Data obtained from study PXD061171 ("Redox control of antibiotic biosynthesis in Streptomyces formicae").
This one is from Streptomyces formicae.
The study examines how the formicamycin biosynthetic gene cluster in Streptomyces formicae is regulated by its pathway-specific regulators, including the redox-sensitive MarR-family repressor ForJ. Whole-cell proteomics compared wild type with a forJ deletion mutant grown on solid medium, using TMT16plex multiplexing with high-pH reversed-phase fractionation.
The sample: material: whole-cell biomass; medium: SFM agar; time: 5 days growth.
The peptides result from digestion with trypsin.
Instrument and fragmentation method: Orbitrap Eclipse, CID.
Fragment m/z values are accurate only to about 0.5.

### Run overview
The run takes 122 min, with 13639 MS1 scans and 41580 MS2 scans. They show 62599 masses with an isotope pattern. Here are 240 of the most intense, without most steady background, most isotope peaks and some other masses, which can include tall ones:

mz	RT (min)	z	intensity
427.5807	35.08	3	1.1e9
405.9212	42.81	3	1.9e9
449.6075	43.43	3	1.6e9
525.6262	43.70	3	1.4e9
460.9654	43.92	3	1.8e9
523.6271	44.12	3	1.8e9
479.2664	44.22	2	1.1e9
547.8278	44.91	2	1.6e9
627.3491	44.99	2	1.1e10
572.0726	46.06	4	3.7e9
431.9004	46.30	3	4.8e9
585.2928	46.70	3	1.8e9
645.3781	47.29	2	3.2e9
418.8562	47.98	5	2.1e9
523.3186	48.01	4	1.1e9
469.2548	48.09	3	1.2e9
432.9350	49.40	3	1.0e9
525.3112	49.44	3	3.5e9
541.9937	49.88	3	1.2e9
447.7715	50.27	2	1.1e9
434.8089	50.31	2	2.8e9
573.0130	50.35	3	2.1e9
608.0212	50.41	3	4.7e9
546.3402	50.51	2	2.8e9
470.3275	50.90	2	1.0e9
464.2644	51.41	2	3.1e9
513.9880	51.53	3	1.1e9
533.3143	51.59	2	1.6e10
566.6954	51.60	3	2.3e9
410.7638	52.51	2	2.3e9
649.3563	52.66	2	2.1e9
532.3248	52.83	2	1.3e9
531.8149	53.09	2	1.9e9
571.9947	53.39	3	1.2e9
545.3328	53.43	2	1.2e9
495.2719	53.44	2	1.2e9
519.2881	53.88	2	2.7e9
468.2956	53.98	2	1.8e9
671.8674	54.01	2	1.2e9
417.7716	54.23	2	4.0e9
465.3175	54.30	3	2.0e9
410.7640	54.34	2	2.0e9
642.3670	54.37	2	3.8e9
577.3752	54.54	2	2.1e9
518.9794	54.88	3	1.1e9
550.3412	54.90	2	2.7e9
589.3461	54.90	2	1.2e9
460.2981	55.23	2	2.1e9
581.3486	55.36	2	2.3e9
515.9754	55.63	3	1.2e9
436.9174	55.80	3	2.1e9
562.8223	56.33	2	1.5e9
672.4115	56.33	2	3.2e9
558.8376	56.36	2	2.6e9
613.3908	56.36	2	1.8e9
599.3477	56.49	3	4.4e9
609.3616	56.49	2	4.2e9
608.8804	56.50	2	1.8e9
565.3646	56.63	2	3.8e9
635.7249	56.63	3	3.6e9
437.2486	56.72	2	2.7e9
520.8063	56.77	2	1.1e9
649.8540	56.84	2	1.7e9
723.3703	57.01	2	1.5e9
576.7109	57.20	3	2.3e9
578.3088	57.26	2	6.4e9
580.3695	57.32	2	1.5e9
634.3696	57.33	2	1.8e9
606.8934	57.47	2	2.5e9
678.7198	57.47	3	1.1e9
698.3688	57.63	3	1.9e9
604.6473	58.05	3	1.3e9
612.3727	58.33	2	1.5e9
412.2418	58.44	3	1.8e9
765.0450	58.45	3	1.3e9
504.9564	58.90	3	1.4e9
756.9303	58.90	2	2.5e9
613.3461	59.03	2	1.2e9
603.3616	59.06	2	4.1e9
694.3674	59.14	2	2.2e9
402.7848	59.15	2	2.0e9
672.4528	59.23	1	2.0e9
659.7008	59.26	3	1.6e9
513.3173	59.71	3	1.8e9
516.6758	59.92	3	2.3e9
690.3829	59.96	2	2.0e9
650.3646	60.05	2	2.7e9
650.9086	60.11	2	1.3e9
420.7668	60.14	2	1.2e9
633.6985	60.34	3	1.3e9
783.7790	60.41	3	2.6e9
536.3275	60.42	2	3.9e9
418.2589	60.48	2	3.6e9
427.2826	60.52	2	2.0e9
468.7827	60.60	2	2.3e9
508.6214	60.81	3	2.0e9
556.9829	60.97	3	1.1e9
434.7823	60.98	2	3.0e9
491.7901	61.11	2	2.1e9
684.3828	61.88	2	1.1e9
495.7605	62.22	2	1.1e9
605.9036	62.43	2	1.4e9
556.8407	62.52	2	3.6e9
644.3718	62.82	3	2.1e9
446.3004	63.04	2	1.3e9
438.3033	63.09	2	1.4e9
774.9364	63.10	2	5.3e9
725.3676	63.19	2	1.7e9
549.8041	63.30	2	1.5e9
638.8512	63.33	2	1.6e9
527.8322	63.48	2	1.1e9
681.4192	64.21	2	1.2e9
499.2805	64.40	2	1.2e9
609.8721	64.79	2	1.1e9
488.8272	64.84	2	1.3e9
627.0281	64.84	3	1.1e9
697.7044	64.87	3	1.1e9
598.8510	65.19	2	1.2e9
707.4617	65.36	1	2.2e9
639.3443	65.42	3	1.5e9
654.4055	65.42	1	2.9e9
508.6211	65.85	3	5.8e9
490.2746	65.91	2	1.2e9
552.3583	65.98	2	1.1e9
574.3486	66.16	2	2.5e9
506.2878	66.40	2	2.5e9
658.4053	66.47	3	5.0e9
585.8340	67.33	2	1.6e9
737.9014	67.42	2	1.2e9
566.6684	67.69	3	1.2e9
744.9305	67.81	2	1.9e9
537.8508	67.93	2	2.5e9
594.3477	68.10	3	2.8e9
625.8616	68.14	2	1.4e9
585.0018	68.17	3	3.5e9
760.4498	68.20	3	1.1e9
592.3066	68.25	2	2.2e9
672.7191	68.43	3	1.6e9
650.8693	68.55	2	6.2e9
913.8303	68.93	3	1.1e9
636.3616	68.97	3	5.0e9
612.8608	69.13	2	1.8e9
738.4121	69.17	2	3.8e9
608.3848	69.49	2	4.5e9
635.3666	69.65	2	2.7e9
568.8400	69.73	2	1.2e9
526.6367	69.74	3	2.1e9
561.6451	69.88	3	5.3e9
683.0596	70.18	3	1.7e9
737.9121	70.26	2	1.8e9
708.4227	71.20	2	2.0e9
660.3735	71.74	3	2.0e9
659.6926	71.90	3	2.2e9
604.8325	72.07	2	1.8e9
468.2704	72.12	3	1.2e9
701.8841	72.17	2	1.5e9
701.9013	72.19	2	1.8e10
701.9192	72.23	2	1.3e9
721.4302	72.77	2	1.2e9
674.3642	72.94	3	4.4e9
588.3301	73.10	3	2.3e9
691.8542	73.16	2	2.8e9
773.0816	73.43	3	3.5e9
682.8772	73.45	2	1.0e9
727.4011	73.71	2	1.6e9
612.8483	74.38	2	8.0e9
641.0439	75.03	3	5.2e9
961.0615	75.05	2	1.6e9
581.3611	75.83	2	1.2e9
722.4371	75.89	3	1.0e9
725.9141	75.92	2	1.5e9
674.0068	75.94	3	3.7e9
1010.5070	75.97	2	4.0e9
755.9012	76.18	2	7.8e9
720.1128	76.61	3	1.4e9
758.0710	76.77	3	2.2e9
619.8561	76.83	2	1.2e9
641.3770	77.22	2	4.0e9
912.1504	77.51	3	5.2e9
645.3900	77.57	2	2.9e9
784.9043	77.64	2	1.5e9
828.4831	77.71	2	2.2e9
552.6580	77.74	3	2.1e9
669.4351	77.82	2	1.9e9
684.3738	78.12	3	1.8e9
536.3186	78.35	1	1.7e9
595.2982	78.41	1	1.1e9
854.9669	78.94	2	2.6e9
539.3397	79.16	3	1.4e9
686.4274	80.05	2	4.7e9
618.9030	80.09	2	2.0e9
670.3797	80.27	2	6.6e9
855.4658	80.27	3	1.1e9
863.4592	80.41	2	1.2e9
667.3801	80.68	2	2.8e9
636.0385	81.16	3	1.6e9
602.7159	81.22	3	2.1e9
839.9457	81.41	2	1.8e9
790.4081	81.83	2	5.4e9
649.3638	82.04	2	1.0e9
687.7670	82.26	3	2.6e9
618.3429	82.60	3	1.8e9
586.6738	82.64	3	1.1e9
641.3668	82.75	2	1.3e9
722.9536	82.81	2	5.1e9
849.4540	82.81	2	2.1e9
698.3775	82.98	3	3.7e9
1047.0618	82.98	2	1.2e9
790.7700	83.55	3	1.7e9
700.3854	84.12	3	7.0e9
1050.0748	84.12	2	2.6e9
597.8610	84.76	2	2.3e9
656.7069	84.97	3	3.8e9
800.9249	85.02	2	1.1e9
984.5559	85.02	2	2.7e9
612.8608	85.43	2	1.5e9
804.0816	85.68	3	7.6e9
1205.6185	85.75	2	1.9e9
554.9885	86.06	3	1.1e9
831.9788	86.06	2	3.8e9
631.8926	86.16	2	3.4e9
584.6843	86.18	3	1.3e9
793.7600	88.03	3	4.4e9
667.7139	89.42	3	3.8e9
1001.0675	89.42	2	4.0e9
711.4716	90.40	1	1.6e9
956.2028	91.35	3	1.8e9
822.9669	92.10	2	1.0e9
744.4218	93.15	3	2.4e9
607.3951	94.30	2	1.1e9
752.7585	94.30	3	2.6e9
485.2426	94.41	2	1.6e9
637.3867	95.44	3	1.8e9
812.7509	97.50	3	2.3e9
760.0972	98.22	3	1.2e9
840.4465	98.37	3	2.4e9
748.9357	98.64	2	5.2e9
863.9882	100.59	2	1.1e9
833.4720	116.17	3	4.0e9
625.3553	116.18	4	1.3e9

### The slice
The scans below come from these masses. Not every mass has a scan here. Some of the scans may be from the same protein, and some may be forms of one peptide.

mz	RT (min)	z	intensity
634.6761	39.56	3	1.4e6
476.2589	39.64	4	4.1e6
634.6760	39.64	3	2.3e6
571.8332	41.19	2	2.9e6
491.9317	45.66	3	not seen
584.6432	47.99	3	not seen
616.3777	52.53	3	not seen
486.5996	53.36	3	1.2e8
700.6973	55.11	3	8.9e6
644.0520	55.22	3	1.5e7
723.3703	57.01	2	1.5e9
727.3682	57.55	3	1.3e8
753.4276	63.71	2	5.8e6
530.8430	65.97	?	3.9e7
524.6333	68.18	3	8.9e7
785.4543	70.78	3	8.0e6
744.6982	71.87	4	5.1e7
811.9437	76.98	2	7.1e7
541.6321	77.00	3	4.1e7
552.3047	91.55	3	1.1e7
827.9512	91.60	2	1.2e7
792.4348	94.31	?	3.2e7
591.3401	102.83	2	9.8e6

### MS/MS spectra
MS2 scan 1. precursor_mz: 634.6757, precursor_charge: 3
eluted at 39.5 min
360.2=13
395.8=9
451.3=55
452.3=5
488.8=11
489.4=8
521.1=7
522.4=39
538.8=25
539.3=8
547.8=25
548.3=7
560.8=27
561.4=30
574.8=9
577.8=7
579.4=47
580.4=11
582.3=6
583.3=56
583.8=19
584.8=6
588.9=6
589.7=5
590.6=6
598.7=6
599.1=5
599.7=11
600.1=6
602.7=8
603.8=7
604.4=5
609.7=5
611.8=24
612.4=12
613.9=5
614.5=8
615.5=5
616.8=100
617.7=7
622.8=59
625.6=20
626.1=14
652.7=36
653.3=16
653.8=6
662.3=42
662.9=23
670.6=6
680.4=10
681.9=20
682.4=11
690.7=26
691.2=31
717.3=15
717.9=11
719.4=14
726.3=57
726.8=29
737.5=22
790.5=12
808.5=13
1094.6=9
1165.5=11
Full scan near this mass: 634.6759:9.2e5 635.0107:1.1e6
Ranked matches:
* FGHGTHVASTVAGTGAK[+304.2071] (high)
Source protein: Peptidase S8/S53 domain-containing protein (KY5_3092, A0A291Q8I4)
Identified fragments: [(451.3, "y1"), (452.3, "y1 iso1"), (489.4, "b10-H2O++"), (522.4, "y2"), (538.8, "b11-H2O++"), (547.8, "b11++"), (561.4, "y3-H2O"), (579.4, "y3"), (580.4, "y3 iso1"), (583.3, "b12++"), (611.8, "b13++"), (653.3, "b14-H2O++"), (662.3, "b14++"), (680.4, "y4"), (681.9, "b15-H2O++"), (691.2, "b15++"), (726.3, "b16++"), (737.5, "y5"), (790.5, "y6-H2O"), (808.5, "y6"), (1094.6, "b11"), (1165.5, "b12")]

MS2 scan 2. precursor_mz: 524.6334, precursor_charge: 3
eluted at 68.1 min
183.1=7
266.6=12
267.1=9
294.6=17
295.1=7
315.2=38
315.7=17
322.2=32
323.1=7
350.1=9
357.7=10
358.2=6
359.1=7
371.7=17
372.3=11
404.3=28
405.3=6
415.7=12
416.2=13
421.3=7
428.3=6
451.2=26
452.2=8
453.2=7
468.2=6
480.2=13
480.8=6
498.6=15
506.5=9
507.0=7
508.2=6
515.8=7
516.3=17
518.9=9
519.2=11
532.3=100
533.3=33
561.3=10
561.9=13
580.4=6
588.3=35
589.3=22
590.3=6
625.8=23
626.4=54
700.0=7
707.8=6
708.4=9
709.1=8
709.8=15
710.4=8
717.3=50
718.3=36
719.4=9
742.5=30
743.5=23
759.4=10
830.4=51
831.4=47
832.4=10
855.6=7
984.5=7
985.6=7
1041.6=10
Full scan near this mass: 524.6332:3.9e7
Ranked matches:
* [+304.2071]-VQPLIEHEFR (high)
Source protein: NACHT domain-containing protein (KY5_5714c, A0A291QGJ9)
Identified fragments: [(266.6, "b2++"), (294.6, "y4++"), (315.2, "y7+++ or b3++"), (322.2, "y2"), (359.1, "y5++"), (404.3, "b1"), (405.3, "b1 iso1"), (416.2, "y6++"), (428.3, "b5++"), (451.2, "y3"), (452.2, "y3 iso1"), (518.9, "prec-H2O+++"), (532.3, "b2"), (533.3, "b2 iso1"), (561.3, "b7++"), (588.3, "y4"), (625.8, "b8++"), (717.3, "y5"), (742.5, "b4"), (830.4, "y6"), (855.6, "b5"), (984.5, "b6")]

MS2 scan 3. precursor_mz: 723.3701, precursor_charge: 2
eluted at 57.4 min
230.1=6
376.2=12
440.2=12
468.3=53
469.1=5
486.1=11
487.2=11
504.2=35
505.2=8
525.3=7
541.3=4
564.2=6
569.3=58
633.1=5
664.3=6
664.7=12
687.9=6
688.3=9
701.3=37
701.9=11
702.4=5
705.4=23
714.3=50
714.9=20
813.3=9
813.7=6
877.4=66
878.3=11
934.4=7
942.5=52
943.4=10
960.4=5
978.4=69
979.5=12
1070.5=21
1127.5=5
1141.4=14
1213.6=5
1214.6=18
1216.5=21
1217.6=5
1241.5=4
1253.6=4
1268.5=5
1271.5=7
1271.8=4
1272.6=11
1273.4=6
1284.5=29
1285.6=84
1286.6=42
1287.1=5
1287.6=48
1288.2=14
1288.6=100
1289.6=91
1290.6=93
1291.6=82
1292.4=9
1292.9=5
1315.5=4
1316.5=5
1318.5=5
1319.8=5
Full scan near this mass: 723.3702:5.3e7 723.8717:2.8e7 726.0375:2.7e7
Ranked matches:
* [+304.2071]-YTPFEQGSGR (high)
Source protein: Peptidase S8/S53 domain-containing protein (KY5_3092, A0A291Q8I4)
Identified fragments: [(376.2, "y4"), (440.2, "a1"), (468.3, "b1"), (469.1, "b1 iso1"), (487.2, "y5-NH3"), (504.2, "y5"), (505.2, "y5 iso1"), (541.3, "a2"), (569.3, "b2"), (714.3, "prec-H2O++"), (813.3, "b4"), (877.4, "y8"), (878.3, "y8 iso1"), (942.5, "b5"), (943.4, "b5 iso1"), (960.4, "y9-H2O"), (978.4, "y9"), (979.5, "y9 iso1"), (1070.5, "b6"), (1127.5, "b7"), (1214.6, "b8"), (1253.6, "b9-H2O"), (1271.5, "b9")]

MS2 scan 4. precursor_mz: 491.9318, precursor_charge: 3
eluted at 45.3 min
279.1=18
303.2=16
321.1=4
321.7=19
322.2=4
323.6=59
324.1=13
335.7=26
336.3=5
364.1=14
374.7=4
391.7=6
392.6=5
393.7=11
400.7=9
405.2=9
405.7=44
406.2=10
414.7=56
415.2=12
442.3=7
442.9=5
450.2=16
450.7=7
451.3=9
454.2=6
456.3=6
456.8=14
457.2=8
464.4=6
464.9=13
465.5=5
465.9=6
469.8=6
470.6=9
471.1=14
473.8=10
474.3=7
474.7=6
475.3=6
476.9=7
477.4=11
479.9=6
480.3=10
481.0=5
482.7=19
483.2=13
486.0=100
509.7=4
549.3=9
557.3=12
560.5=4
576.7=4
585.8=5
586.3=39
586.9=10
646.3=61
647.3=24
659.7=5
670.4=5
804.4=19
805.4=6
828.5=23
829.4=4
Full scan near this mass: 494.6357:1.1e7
Ranked matches:
* [+304.2071]-HDIGTPGGM[+15.9949]LR (fairly high)
Source protein: UTP--glucose-1-phosphate uridylyltransferase (KY5_0696c, A0A291Q2M0)
Identified fragments: [(279.1, "b2++"), (323.6, "y6++"), (335.7, "b3++"), (364.1, "b4++"), (405.7, "b5-H2O++"), (414.7, "b5++"), (442.3, "b1"), (474.3, "y4-H2O"), (486.0, "prec-H2O+++"), (549.3, "y5"), (557.3, "b2"), (646.3, "y6"), (647.3, "y6 iso1"), (670.4, "b3"), (804.4, "y8"), (805.4, "y8 iso1"), (828.5, "b5"), (829.4, "b5 iso1")]

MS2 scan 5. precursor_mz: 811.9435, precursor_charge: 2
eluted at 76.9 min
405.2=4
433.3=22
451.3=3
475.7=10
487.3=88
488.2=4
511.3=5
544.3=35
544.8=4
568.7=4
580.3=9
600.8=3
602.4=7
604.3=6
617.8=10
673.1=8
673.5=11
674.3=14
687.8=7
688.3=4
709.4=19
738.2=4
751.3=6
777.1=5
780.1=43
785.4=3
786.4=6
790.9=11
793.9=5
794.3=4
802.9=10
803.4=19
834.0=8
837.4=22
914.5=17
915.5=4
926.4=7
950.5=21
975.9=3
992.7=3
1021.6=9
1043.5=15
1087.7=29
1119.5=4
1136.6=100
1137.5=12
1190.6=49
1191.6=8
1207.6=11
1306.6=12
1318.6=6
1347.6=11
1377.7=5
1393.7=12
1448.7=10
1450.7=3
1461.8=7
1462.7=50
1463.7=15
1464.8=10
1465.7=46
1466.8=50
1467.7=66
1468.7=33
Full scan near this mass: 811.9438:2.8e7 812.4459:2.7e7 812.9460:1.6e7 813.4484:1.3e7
Ranked matches:
* [+304.2071]-QFEQIADAVAAR (high)
Source protein: NACHT domain-containing protein (KY5_5714c, A0A291QGJ9)
Identified fragments: [(405.2, "a1"), (433.3, "b1"), (487.3, "y5"), (488.2, "y5 iso1"), (580.3, "b2"), (602.4, "y6"), (673.5, "y7"), (709.4, "b3"), (786.4, "y8"), (802.9, "prec-H2O++"), (837.4, "b4"), (914.5, "y9"), (915.5, "y9 iso1"), (950.5, "b5"), (1021.6, "b6"), (1043.5, "y10"), (1119.5, "b7-NH3"), (1136.6, "b7"), (1137.5, "b7 iso1"), (1190.6, "y11"), (1191.6, "y11 iso1"), (1207.6, "b8"), (1306.6, "b9"), (1377.7, "b10"), (1448.7, "b11")]

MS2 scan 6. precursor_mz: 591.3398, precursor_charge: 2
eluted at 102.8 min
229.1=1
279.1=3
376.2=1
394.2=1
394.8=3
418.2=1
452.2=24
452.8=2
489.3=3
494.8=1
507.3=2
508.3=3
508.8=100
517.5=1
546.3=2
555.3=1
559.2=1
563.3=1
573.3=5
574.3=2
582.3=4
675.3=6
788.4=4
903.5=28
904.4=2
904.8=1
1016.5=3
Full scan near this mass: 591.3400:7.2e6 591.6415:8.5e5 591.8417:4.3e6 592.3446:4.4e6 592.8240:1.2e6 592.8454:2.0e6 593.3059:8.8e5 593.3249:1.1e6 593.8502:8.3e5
Ranked matches:
* [+304.2071]-LGAELDLF (high)
Source protein: Threonine--tRNA ligase (thrS, A0A291Q4A5)
Identified fragments: [(279.1, "y2"), (394.2, "y3"), (418.2, "b1"), (452.2, "b6++"), (489.3, "y4-H2O"), (546.3, "b3"), (582.3, "prec-H2O++"), (675.3, "b4"), (788.4, "b5"), (903.5, "b6"), (904.4, "b6 iso1"), (1016.5, "b7")]

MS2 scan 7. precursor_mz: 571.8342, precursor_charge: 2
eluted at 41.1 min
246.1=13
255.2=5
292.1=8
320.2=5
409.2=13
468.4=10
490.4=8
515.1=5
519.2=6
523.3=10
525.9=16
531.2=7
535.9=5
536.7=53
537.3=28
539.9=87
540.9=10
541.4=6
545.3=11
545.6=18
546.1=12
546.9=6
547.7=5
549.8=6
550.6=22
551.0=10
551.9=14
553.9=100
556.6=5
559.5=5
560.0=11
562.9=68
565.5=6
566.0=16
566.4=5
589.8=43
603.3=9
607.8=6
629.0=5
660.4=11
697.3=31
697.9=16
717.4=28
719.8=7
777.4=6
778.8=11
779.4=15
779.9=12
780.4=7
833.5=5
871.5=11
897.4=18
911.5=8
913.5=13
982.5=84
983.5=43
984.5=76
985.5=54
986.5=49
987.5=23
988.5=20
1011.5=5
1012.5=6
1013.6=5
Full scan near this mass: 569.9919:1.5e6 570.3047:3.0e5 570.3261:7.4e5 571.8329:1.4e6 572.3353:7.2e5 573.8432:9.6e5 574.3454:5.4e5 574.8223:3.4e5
Ranked matches:
* [+304.2071]-GQLGGPGPR (high)
Source protein: Putative glycogen debranching enzyme N-terminal domain-containing protein (KY5_5949, A0A291QHH0)
Identified fragments: [(255.2, "y2-NH3"), (409.2, "y4-NH3"), (490.4, "b2"), (523.3, "y6-NH3"), (562.9, "prec-H2O++"), (603.3, "b3"), (660.4, "b4"), (717.4, "b5"), (871.5, "b7")]

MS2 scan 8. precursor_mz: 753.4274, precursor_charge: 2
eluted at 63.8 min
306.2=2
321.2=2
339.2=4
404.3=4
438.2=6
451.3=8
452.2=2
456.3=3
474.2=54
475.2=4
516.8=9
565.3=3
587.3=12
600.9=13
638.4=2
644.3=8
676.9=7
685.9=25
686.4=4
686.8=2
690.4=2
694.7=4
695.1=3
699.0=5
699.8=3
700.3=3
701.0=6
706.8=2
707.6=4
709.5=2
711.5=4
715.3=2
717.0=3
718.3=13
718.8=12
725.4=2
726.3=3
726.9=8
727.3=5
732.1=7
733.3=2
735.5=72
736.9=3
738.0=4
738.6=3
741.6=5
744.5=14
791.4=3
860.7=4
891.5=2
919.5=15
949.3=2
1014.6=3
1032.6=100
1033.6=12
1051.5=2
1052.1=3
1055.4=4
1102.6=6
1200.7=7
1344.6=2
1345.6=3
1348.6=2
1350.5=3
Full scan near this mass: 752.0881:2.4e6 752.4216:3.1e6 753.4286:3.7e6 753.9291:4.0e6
Ranked matches:
* [+304.2071]-VTGQTQLPASTV (high)
Source protein: Peptidase S8/S53 domain-containing protein (KY5_3092, A0A291Q8I4)
Identified fragments: [(306.2, "y3"), (404.3, "b1"), (456.3, "y5-H2O"), (474.2, "y5"), (475.2, "y5 iso1"), (587.3, "y6"), (690.4, "b4"), (744.5, "prec-H2O++"), (791.4, "b5"), (891.5, "a6"), (919.5, "b6"), (1014.6, "b7-H2O"), (1032.6, "b7"), (1033.6, "b7 iso1"), (1102.6, "y11"), (1200.7, "b9")]

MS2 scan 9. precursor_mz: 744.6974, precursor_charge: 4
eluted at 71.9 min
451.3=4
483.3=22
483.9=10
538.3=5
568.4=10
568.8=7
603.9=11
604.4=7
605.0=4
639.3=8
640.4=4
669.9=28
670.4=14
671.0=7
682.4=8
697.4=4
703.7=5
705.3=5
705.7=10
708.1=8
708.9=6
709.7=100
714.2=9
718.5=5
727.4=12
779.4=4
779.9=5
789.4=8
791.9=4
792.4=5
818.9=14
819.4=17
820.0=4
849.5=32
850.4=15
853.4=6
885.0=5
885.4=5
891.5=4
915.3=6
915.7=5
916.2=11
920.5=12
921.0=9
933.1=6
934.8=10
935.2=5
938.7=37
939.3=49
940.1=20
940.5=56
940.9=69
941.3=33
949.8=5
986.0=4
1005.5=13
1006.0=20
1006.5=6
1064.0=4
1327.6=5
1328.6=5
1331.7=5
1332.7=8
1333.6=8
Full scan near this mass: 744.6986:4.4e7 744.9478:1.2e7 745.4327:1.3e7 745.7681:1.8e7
Ranked matches:
* [+304.2071]-LK[+304.2071]DGIAWEDGK[+304.2071]PITSK[+304.2071] as its M+1 isotope (high)
Source protein: Oligopeptide ABC transporter, periplasmic oligopeptide-binding protein OppA (KY5_0762c, A0A291Q207)
Identified fragments: [(451.3, "y1"), (483.3, "b3++"), (538.3, "y2"), (568.4, "b5++"), (603.9, "b6++"), (639.3, "y3"), (640.4, "y3 iso1"), (669.9, "y7++"), (709.7, "b11+++"), (727.4, "y8++"), (791.9, "y9++"), (819.4, "b9++"), (849.5, "y5"), (850.4, "y5 iso1"), (885.0, "y10++"), (920.5, "y11++"), (1006.0, "y13++")]

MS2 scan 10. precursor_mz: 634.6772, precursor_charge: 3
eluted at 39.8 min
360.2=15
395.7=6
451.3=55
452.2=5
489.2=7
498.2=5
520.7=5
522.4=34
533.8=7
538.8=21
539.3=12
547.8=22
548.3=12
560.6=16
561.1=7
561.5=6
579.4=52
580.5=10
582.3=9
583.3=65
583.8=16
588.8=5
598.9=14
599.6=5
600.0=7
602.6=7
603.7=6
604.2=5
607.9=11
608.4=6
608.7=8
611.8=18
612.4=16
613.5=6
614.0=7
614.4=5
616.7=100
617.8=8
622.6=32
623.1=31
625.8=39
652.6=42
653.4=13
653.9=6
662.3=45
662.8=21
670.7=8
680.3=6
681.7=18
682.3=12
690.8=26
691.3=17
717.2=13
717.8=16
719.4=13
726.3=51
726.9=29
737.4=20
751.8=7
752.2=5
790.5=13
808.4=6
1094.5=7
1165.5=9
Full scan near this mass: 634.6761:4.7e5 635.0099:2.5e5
Same precursor as scan 1 and at about the same time. The peaks in common include scan 1's b15++, b16++, y1, y2, y3, y4, y5 and y6.
Ranked matches:
* FGHGTHVASTVAGTGAK[+304.2071] (high)
Source protein: Peptidase S8/S53 domain-containing protein (KY5_3092, A0A291Q8I4)
Identified fragments: [(451.3, "y1"), (452.2, "y1 iso1"), (498.2, "b10++"), (522.4, "y2"), (538.8, "b11-H2O++"), (547.8, "b11++"), (579.4, "y3"), (580.5, "y3 iso1"), (583.3, "b12++"), (611.8, "b13++"), (653.4, "b14-H2O++"), (662.3, "b14++"), (680.3, "y4"), (690.8, "b15++"), (726.3, "b16++"), (737.4, "y5"), (790.5, "y6-H2O"), (808.4, "y6"), (1094.5, "b11"), (1165.5, "b12")]

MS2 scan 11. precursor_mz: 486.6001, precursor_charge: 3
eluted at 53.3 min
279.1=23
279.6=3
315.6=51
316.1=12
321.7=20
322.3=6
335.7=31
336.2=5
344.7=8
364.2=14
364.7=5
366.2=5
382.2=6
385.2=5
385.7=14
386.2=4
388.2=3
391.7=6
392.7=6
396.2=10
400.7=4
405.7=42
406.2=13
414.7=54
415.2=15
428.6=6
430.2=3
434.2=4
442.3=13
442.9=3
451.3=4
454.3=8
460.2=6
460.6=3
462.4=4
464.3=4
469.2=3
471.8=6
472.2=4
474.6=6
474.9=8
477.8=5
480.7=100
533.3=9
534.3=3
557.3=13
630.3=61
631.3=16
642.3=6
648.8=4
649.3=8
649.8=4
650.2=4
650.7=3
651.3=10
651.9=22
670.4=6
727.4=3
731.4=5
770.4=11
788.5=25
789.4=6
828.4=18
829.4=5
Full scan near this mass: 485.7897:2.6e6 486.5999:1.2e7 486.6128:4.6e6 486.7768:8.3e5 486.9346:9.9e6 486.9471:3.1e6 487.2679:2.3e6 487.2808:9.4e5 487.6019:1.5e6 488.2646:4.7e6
Compared with scan 4, the neutral mass is about 16.00 Da lighter. The peaks in common include that scan's b1, b2, b2++, b3, b3++, b4++, b5 and b5++. Moved by the same mass, divided by the ion's charge: scan 4's y5 to 533.3, y6 to 630.3, y6++ to 315.6, y8 to 788.5.
Ranked matches:
* [+304.2071]-HDIGTPGGMLR (high)
Source protein: UTP--glucose-1-phosphate uridylyltransferase (KY5_0696c, A0A291Q2M0)
Identified fragments: [(279.1, "b2++"), (315.6, "y6++"), (335.7, "b3++"), (364.2, "b4++"), (366.2, "y7++"), (385.7, "y8-H2O++"), (405.7, "b5-H2O++"), (414.7, "b5++"), (442.3, "b1"), (451.3, "y9++"), (480.7, "prec-H2O+++"), (533.3, "y5"), (534.3, "y5 iso1"), (557.3, "b2"), (630.3, "y6"), (631.3, "y6 iso1"), (670.4, "b3"), (727.4, "b4"), (731.4, "y7"), (770.4, "y8-H2O"), (788.5, "y8"), (789.4, "y8 iso1"), (828.4, "b5"), (829.4, "b5 iso1")]

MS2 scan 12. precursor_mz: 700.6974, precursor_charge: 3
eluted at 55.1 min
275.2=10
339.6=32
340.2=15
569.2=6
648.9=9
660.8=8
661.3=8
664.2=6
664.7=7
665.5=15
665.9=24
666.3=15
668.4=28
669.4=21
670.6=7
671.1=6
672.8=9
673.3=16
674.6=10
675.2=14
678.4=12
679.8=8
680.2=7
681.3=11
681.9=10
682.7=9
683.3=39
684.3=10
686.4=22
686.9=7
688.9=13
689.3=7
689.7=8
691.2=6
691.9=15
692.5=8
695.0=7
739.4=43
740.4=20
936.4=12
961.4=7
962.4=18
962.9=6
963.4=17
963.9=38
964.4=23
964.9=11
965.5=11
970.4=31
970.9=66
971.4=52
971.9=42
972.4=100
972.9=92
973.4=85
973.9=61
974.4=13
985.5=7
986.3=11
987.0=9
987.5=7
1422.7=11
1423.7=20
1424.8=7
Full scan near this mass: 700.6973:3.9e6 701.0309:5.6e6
Ranked matches:
* [+304.2071]-SLYAPQGTGQDEAFRR (fairly high)
Source protein: NACHT domain-containing protein (KY5_5714c, A0A291QGJ9)
Identified fragments: [(275.2, "y4++"), (339.6, "y5++"), (569.2, "y10++"), (661.3, "y5-NH3"), (668.4, "b3"), (678.4, "y5"), (681.3, "y12++"), (695.0, "prec-H2O+++"), (739.4, "b4"), (740.4, "b4 iso1"), (961.4, "y8-NH3"), (963.9, "b15++"), (964.4, "b6"), (1422.7, "b11")]

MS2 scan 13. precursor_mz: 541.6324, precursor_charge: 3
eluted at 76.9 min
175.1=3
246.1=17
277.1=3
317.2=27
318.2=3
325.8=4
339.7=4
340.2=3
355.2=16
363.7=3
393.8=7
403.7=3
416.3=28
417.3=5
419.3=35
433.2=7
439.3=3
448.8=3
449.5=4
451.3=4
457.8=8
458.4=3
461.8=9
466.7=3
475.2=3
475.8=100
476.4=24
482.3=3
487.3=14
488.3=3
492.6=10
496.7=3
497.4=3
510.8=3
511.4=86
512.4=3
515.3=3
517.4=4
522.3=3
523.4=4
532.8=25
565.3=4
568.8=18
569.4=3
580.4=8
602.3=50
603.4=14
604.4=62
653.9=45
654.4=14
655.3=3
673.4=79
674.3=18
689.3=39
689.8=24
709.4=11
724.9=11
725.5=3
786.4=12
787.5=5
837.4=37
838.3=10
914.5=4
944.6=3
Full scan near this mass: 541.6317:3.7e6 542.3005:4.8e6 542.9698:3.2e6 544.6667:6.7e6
Same neutral mass as scan 5, in a different charge state and at about the same time. Recurring here: scan 5's b2, b3, b4, y5, y6, y7, y8 and y9.
Ranked matches:
* [+304.2071]-QFEQIADAVAAR (high)
Source protein: NACHT domain-containing protein (KY5_5714c, A0A291QGJ9)
Identified fragments: [(175.1, "y1"), (246.1, "y2"), (317.2, "y3"), (355.2, "b3++"), (393.8, "y8++"), (416.3, "y4"), (417.3, "y4 iso1"), (419.3, "b4++"), (433.2, "b1"), (457.8, "y9++"), (475.8, "b5++"), (487.3, "y5"), (488.3, "y5 iso1"), (511.4, "b6++"), (522.3, "y10++"), (568.8, "b7++"), (580.4, "b2"), (602.3, "y6"), (603.4, "y6 iso1"), (604.4, "b8++"), (653.9, "b9++"), (673.4, "y7"), (674.3, "y7 iso1"), (689.3, "b10++"), (709.4, "b3"), (724.9, "b11++"), (786.4, "y8"), (787.5, "y8 iso1"), (837.4, "b4"), (838.3, "b4 iso1"), (914.5, "y9")]

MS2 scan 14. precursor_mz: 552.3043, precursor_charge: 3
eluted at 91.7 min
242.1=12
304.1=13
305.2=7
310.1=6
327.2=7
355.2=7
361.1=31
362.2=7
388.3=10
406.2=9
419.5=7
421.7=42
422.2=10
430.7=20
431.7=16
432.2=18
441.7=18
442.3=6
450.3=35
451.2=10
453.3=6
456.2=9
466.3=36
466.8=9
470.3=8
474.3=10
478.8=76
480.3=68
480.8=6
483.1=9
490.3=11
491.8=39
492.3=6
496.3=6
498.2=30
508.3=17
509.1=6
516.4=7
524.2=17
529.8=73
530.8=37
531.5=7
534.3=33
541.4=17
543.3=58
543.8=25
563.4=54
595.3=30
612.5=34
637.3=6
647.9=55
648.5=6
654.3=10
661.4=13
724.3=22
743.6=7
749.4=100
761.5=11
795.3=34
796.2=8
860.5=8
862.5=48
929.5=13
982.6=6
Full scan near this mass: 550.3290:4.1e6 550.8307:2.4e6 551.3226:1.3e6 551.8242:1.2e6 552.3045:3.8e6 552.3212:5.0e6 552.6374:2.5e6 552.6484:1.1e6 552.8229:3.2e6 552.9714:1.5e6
Ranked matches:
* [+304.2071]-LLETVAEYAGER (fairly high)
Source protein: Signal transduction response regulator (KY5_2257c, A0A291Q709)
Identified fragments: [(304.1, "y2"), (361.1, "y3"), (362.2, "y3 iso1"), (432.2, "y4"), (466.3, "b6++"), (498.2, "y9++"), (595.3, "y5"), (612.5, "b8++"), (647.9, "b9++"), (724.3, "y6"), (761.5, "b4"), (795.3, "y7"), (796.2, "y7 iso1"), (860.5, "b5")]

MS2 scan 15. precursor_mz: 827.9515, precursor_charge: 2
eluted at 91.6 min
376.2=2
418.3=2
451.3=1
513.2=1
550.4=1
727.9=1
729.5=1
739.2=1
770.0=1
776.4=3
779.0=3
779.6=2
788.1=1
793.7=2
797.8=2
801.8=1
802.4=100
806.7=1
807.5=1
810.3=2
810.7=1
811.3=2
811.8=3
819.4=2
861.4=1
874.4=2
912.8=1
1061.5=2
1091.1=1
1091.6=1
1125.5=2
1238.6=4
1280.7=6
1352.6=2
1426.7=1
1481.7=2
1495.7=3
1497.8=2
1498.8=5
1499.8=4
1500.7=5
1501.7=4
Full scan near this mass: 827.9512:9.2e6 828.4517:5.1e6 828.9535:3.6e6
Ranked matches:
* [+304.2071]-LLETVAEYAGER (low)
Source protein: Signal transduction response regulator (KY5_2257c, A0A291Q709), if the peptide is right
Identified fragments: [(418.3, "b1")]

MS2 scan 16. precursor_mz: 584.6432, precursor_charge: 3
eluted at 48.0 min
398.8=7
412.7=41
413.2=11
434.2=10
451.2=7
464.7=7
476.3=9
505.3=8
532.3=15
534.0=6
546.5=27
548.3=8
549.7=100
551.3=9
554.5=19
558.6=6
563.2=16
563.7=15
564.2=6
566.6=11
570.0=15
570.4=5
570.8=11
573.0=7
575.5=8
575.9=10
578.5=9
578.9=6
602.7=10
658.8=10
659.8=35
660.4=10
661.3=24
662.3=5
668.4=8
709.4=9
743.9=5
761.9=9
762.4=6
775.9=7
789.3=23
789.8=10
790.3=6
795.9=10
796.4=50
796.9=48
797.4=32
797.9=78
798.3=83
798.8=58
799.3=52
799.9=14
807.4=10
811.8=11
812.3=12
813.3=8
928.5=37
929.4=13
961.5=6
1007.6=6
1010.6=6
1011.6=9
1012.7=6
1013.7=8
Ranked matches:
* [+304.2071]-EAYRPGLPQTC[+57.0215]R (high)
Source protein: Signal transduction response regulator (KY5_2257c, A0A291Q709)
Identified fragments: [(412.7, "b4++"), (434.2, "b1"), (464.7, "y8++"), (505.3, "b2"), (546.5, "b7++"), (658.8, "b9++"), (659.8, "y11++"), (661.3, "y5"), (662.3, "y5 iso1"), (668.4, "b3"), (709.4, "b10++"), (789.3, "b11++"), (807.4, "b4-NH3"), (928.5, "y8"), (929.4, "y8 iso1"), (961.5, "b6-NH3")]

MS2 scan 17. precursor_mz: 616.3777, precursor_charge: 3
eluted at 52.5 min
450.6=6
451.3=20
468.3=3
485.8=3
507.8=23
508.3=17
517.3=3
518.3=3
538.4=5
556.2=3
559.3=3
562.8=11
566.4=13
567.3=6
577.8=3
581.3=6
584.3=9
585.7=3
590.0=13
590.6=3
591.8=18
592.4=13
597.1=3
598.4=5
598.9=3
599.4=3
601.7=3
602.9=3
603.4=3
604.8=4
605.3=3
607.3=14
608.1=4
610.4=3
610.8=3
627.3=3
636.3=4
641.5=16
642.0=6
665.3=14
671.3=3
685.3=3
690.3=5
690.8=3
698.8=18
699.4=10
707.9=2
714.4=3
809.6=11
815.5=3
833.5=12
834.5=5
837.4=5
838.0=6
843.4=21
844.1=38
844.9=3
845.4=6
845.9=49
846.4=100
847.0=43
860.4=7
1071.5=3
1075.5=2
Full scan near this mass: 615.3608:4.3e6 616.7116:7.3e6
Ranked matches:
* [+304.2071]-YK[+304.2071]NPAVDK[+304.2071] (high)
Source protein: Oligopeptide ABC transporter, periplasmic oligopeptide-binding protein OppA (KY5_0762c, A0A291Q207)
Identified fragments: [(451.3, "y1"), (468.3, "b1"), (507.8, "b3++"), (566.4, "y2"), (567.3, "y2 iso1"), (591.8, "b5++"), (641.5, "b6++"), (665.3, "y3"), (698.8, "b7++"), (833.5, "y5"), (834.5, "y5 iso1")]

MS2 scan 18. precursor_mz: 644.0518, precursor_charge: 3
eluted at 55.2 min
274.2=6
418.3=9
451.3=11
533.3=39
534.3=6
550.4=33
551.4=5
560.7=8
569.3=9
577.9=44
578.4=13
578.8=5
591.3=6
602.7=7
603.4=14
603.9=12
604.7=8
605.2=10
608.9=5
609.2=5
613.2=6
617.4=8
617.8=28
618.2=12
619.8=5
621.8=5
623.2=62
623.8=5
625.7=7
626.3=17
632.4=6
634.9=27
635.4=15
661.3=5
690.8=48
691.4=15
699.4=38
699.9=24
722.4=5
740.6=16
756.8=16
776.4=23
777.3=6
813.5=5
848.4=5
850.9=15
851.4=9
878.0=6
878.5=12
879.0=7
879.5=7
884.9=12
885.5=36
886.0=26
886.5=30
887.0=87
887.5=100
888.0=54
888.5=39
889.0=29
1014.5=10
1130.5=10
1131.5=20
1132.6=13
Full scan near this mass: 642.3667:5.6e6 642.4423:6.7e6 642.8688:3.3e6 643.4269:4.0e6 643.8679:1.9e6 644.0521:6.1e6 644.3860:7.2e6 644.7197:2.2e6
Ranked matches:
* [+304.2071]-LDGADK[+304.2071]GDVK[+304.2071] (high)
Source protein: Lipoprotein (KY5_4182c, A0A291QBM2)
Identified fragments: [(418.3, "b1"), (451.3, "y1"), (533.3, "b2"), (534.3, "b2 iso1"), (550.4, "y2"), (551.4, "y2 iso1"), (577.9, "y5++"), (605.2, "b6++"), (635.4, "y6++"), (661.3, "b4"), (690.8, "b8++"), (699.4, "y8++"), (722.4, "y4"), (740.6, "b9++"), (756.8, "y9++"), (776.4, "b5"), (777.3, "b5 iso1")]

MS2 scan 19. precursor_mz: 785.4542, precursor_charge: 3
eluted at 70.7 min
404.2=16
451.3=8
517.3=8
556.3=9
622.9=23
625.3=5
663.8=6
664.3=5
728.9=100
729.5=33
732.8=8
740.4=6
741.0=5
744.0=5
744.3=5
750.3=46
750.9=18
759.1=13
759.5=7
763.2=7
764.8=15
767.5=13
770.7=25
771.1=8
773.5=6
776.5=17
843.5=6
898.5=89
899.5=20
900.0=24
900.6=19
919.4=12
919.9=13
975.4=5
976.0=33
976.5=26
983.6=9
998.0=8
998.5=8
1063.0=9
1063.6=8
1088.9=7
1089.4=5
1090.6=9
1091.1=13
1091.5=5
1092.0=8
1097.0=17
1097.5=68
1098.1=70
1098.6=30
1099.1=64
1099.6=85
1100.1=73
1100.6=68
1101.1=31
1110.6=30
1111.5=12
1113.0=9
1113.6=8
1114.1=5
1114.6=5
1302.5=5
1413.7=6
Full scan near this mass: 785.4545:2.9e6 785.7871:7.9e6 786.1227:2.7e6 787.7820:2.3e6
Ranked matches:
* [+304.2071]-VLGTTQALRPDGTALPVGGAR (high)
Source protein: Signal transduction response regulator (KY5_2257c, A0A291Q709)
Identified fragments: [(404.2, "b1"), (517.3, "b2"), (556.3, "y6"), (622.9, "b9++"), (728.9, "b11++"), (740.4, "y8"), (776.5, "b5"), (843.5, "b14++"), (898.5, "y10"), (899.5, "y10 iso1"), (900.0, "b15++"), (919.9, "y19++"), (976.0, "y20++"), (998.0, "b17++"), (1091.1, "b20++"), (1110.6, "y12"), (1111.5, "y12 iso1")]

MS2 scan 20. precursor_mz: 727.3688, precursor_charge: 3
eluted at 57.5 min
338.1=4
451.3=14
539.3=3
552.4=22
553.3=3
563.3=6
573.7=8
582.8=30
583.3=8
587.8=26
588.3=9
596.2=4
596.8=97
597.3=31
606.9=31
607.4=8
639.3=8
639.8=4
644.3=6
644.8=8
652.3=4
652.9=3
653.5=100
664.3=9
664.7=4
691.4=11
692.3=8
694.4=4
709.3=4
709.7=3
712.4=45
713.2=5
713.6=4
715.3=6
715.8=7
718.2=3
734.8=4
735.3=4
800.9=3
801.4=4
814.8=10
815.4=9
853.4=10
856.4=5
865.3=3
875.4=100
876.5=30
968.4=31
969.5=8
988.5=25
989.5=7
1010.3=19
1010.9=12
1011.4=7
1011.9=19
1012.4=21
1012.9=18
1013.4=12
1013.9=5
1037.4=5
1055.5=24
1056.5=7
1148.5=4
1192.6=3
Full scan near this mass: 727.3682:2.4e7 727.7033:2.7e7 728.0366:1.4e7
Ranked matches:
* [+304.2071]-GFTQDDSHIYC[+57.0215]TK[+304.2071] (high)
Source protein: Threonine--tRNA ligase (thrS, A0A291Q4A5)
Identified fragments: [(451.3, "y1"), (552.4, "y2"), (553.3, "y2 iso1"), (563.3, "y6++"), (587.8, "b8-H2O++"), (596.8, "b8++"), (606.9, "y7++"), (644.3, "b9-H2O++"), (653.5, "b9++"), (664.3, "y8++"), (694.4, "y3-H2O"), (712.4, "y3"), (713.2, "y3 iso1"), (734.8, "b10++"), (814.8, "b11++"), (853.4, "b5"), (856.4, "b12-H2O++"), (865.3, "b12++"), (875.4, "y4"), (876.5, "y4 iso1"), (968.4, "b6"), (969.5, "b6 iso1"), (988.5, "y5"), (989.5, "y5 iso1"), (1037.4, "b7-H2O"), (1055.5, "b7"), (1056.5, "b7 iso1"), (1192.6, "b8")]

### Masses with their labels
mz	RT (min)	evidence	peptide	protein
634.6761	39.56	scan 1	FGHGTHVASTVAGTGAK[+304.2071]	Peptidase S8/S53 domain-containing protein (A0A291Q8I4)
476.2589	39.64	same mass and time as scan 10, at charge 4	FGHGTHVASTVAGTGAK[+304.2071]	Peptidase S8/S53 domain-containing protein (A0A291Q8I4)
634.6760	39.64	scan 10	FGHGTHVASTVAGTGAK[+304.2071]	Peptidase S8/S53 domain-containing protein (A0A291Q8I4)
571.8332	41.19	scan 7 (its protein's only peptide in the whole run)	[+304.2071]-GQLGGPGPR	Putative glycogen debranching enzyme N-terminal domain-containing protein (A0A291QHH0) (rests on one peptide)
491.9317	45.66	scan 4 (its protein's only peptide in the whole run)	[+304.2071]-HDIGTPGGM[+15.9949]LR	UTP--glucose-1-phosphate uridylyltransferase (A0A291Q2M0) (rests on one peptide)
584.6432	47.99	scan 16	[+304.2071]-EAYRPGLPQTC[+57.0215]R	Signal transduction response regulator (A0A291Q709)
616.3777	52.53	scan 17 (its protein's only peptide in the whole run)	[+304.2071]-YK[+304.2071]NPAVDK[+304.2071]	Oligopeptide ABC transporter, periplasmic oligopeptide-binding protein OppA (A0A291Q207) (rests on one peptide)
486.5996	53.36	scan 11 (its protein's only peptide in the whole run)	[+304.2071]-HDIGTPGGMLR	UTP--glucose-1-phosphate uridylyltransferase (A0A291Q2M0) (rests on one peptide)
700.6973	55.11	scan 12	[+304.2071]-SLYAPQGTGQDEAFRR	NACHT domain-containing protein (A0A291QGJ9)
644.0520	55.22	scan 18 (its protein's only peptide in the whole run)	[+304.2071]-LDGADK[+304.2071]GDVK[+304.2071]	Lipoprotein (A0A291QBM2) (rests on one peptide)
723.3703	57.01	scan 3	[+304.2071]-YTPFEQGSGR	Peptidase S8/S53 domain-containing protein (A0A291Q8I4)
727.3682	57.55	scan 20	[+304.2071]-GFTQDDSHIYC[+57.0215]TK[+304.2071]	thrS
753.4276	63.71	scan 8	[+304.2071]-VTGQTQLPASTV	Peptidase S8/S53 domain-containing protein (A0A291Q8I4)
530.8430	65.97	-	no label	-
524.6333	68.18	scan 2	[+304.2071]-VQPLIEHEFR	NACHT domain-containing protein (A0A291QGJ9)
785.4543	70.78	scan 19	[+304.2071]-VLGTTQALRPDGTALPVGGAR	Signal transduction response regulator (A0A291Q709)
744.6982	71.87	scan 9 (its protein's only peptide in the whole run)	[+304.2071]-LK[+304.2071]DGIAWEDGK[+304.2071]PITSK[+304.2071] as its M+1 isotope	Oligopeptide ABC transporter, periplasmic oligopeptide-binding protein OppA (A0A291Q207) (rests on one peptide)
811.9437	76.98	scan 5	[+304.2071]-QFEQIADAVAAR	NACHT domain-containing protein (A0A291QGJ9)
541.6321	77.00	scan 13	[+304.2071]-QFEQIADAVAAR	NACHT domain-containing protein (A0A291QGJ9)
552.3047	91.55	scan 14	[+304.2071]-LLETVAEYAGER	Signal transduction response regulator (A0A291Q709)
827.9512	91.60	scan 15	[+304.2071]-LLETVAEYAGER (uncertain)	Signal transduction response regulator (A0A291Q709), if the peptide is right
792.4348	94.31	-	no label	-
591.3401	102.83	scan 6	[+304.2071]-LGAELDLF	thrS

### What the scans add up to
- Scans 1, 3, 8 and 10: 3 peptides of Peptidase S8/S53 domain-containing protein (KY5_3092, A0A291Q8I4). These scans cover residues 272-288, 490-499 and 1011-1022 of its 1117 residues.
- Scans 2, 5, 12 and 13: 3 peptides of NACHT domain-containing protein (KY5_5714c, A0A291QGJ9). These scans cover residues 56-77 and 188-203 of its 1015 residues.
- Scans 6 and 20: 2 peptides of Threonine--tRNA ligase (thrS, A0A291Q4A5). These scans cover residues 264-271 and 397-409 of its 660 residues.
- Scans 9 and 17: 2 peptides of Oligopeptide ABC transporter, periplasmic oligopeptide-binding protein OppA (KY5_0762c, A0A291Q207). These scans cover residues 138-153 and 515-522 of its 592 residues.
- Scans 14, 16 and 19: 3 peptides of Signal transduction response regulator (KY5_2257c, A0A291Q709). These scans cover residues 32-52, 651-662 and 825-836 of its 1173 residues. Scan 15 may belong here too.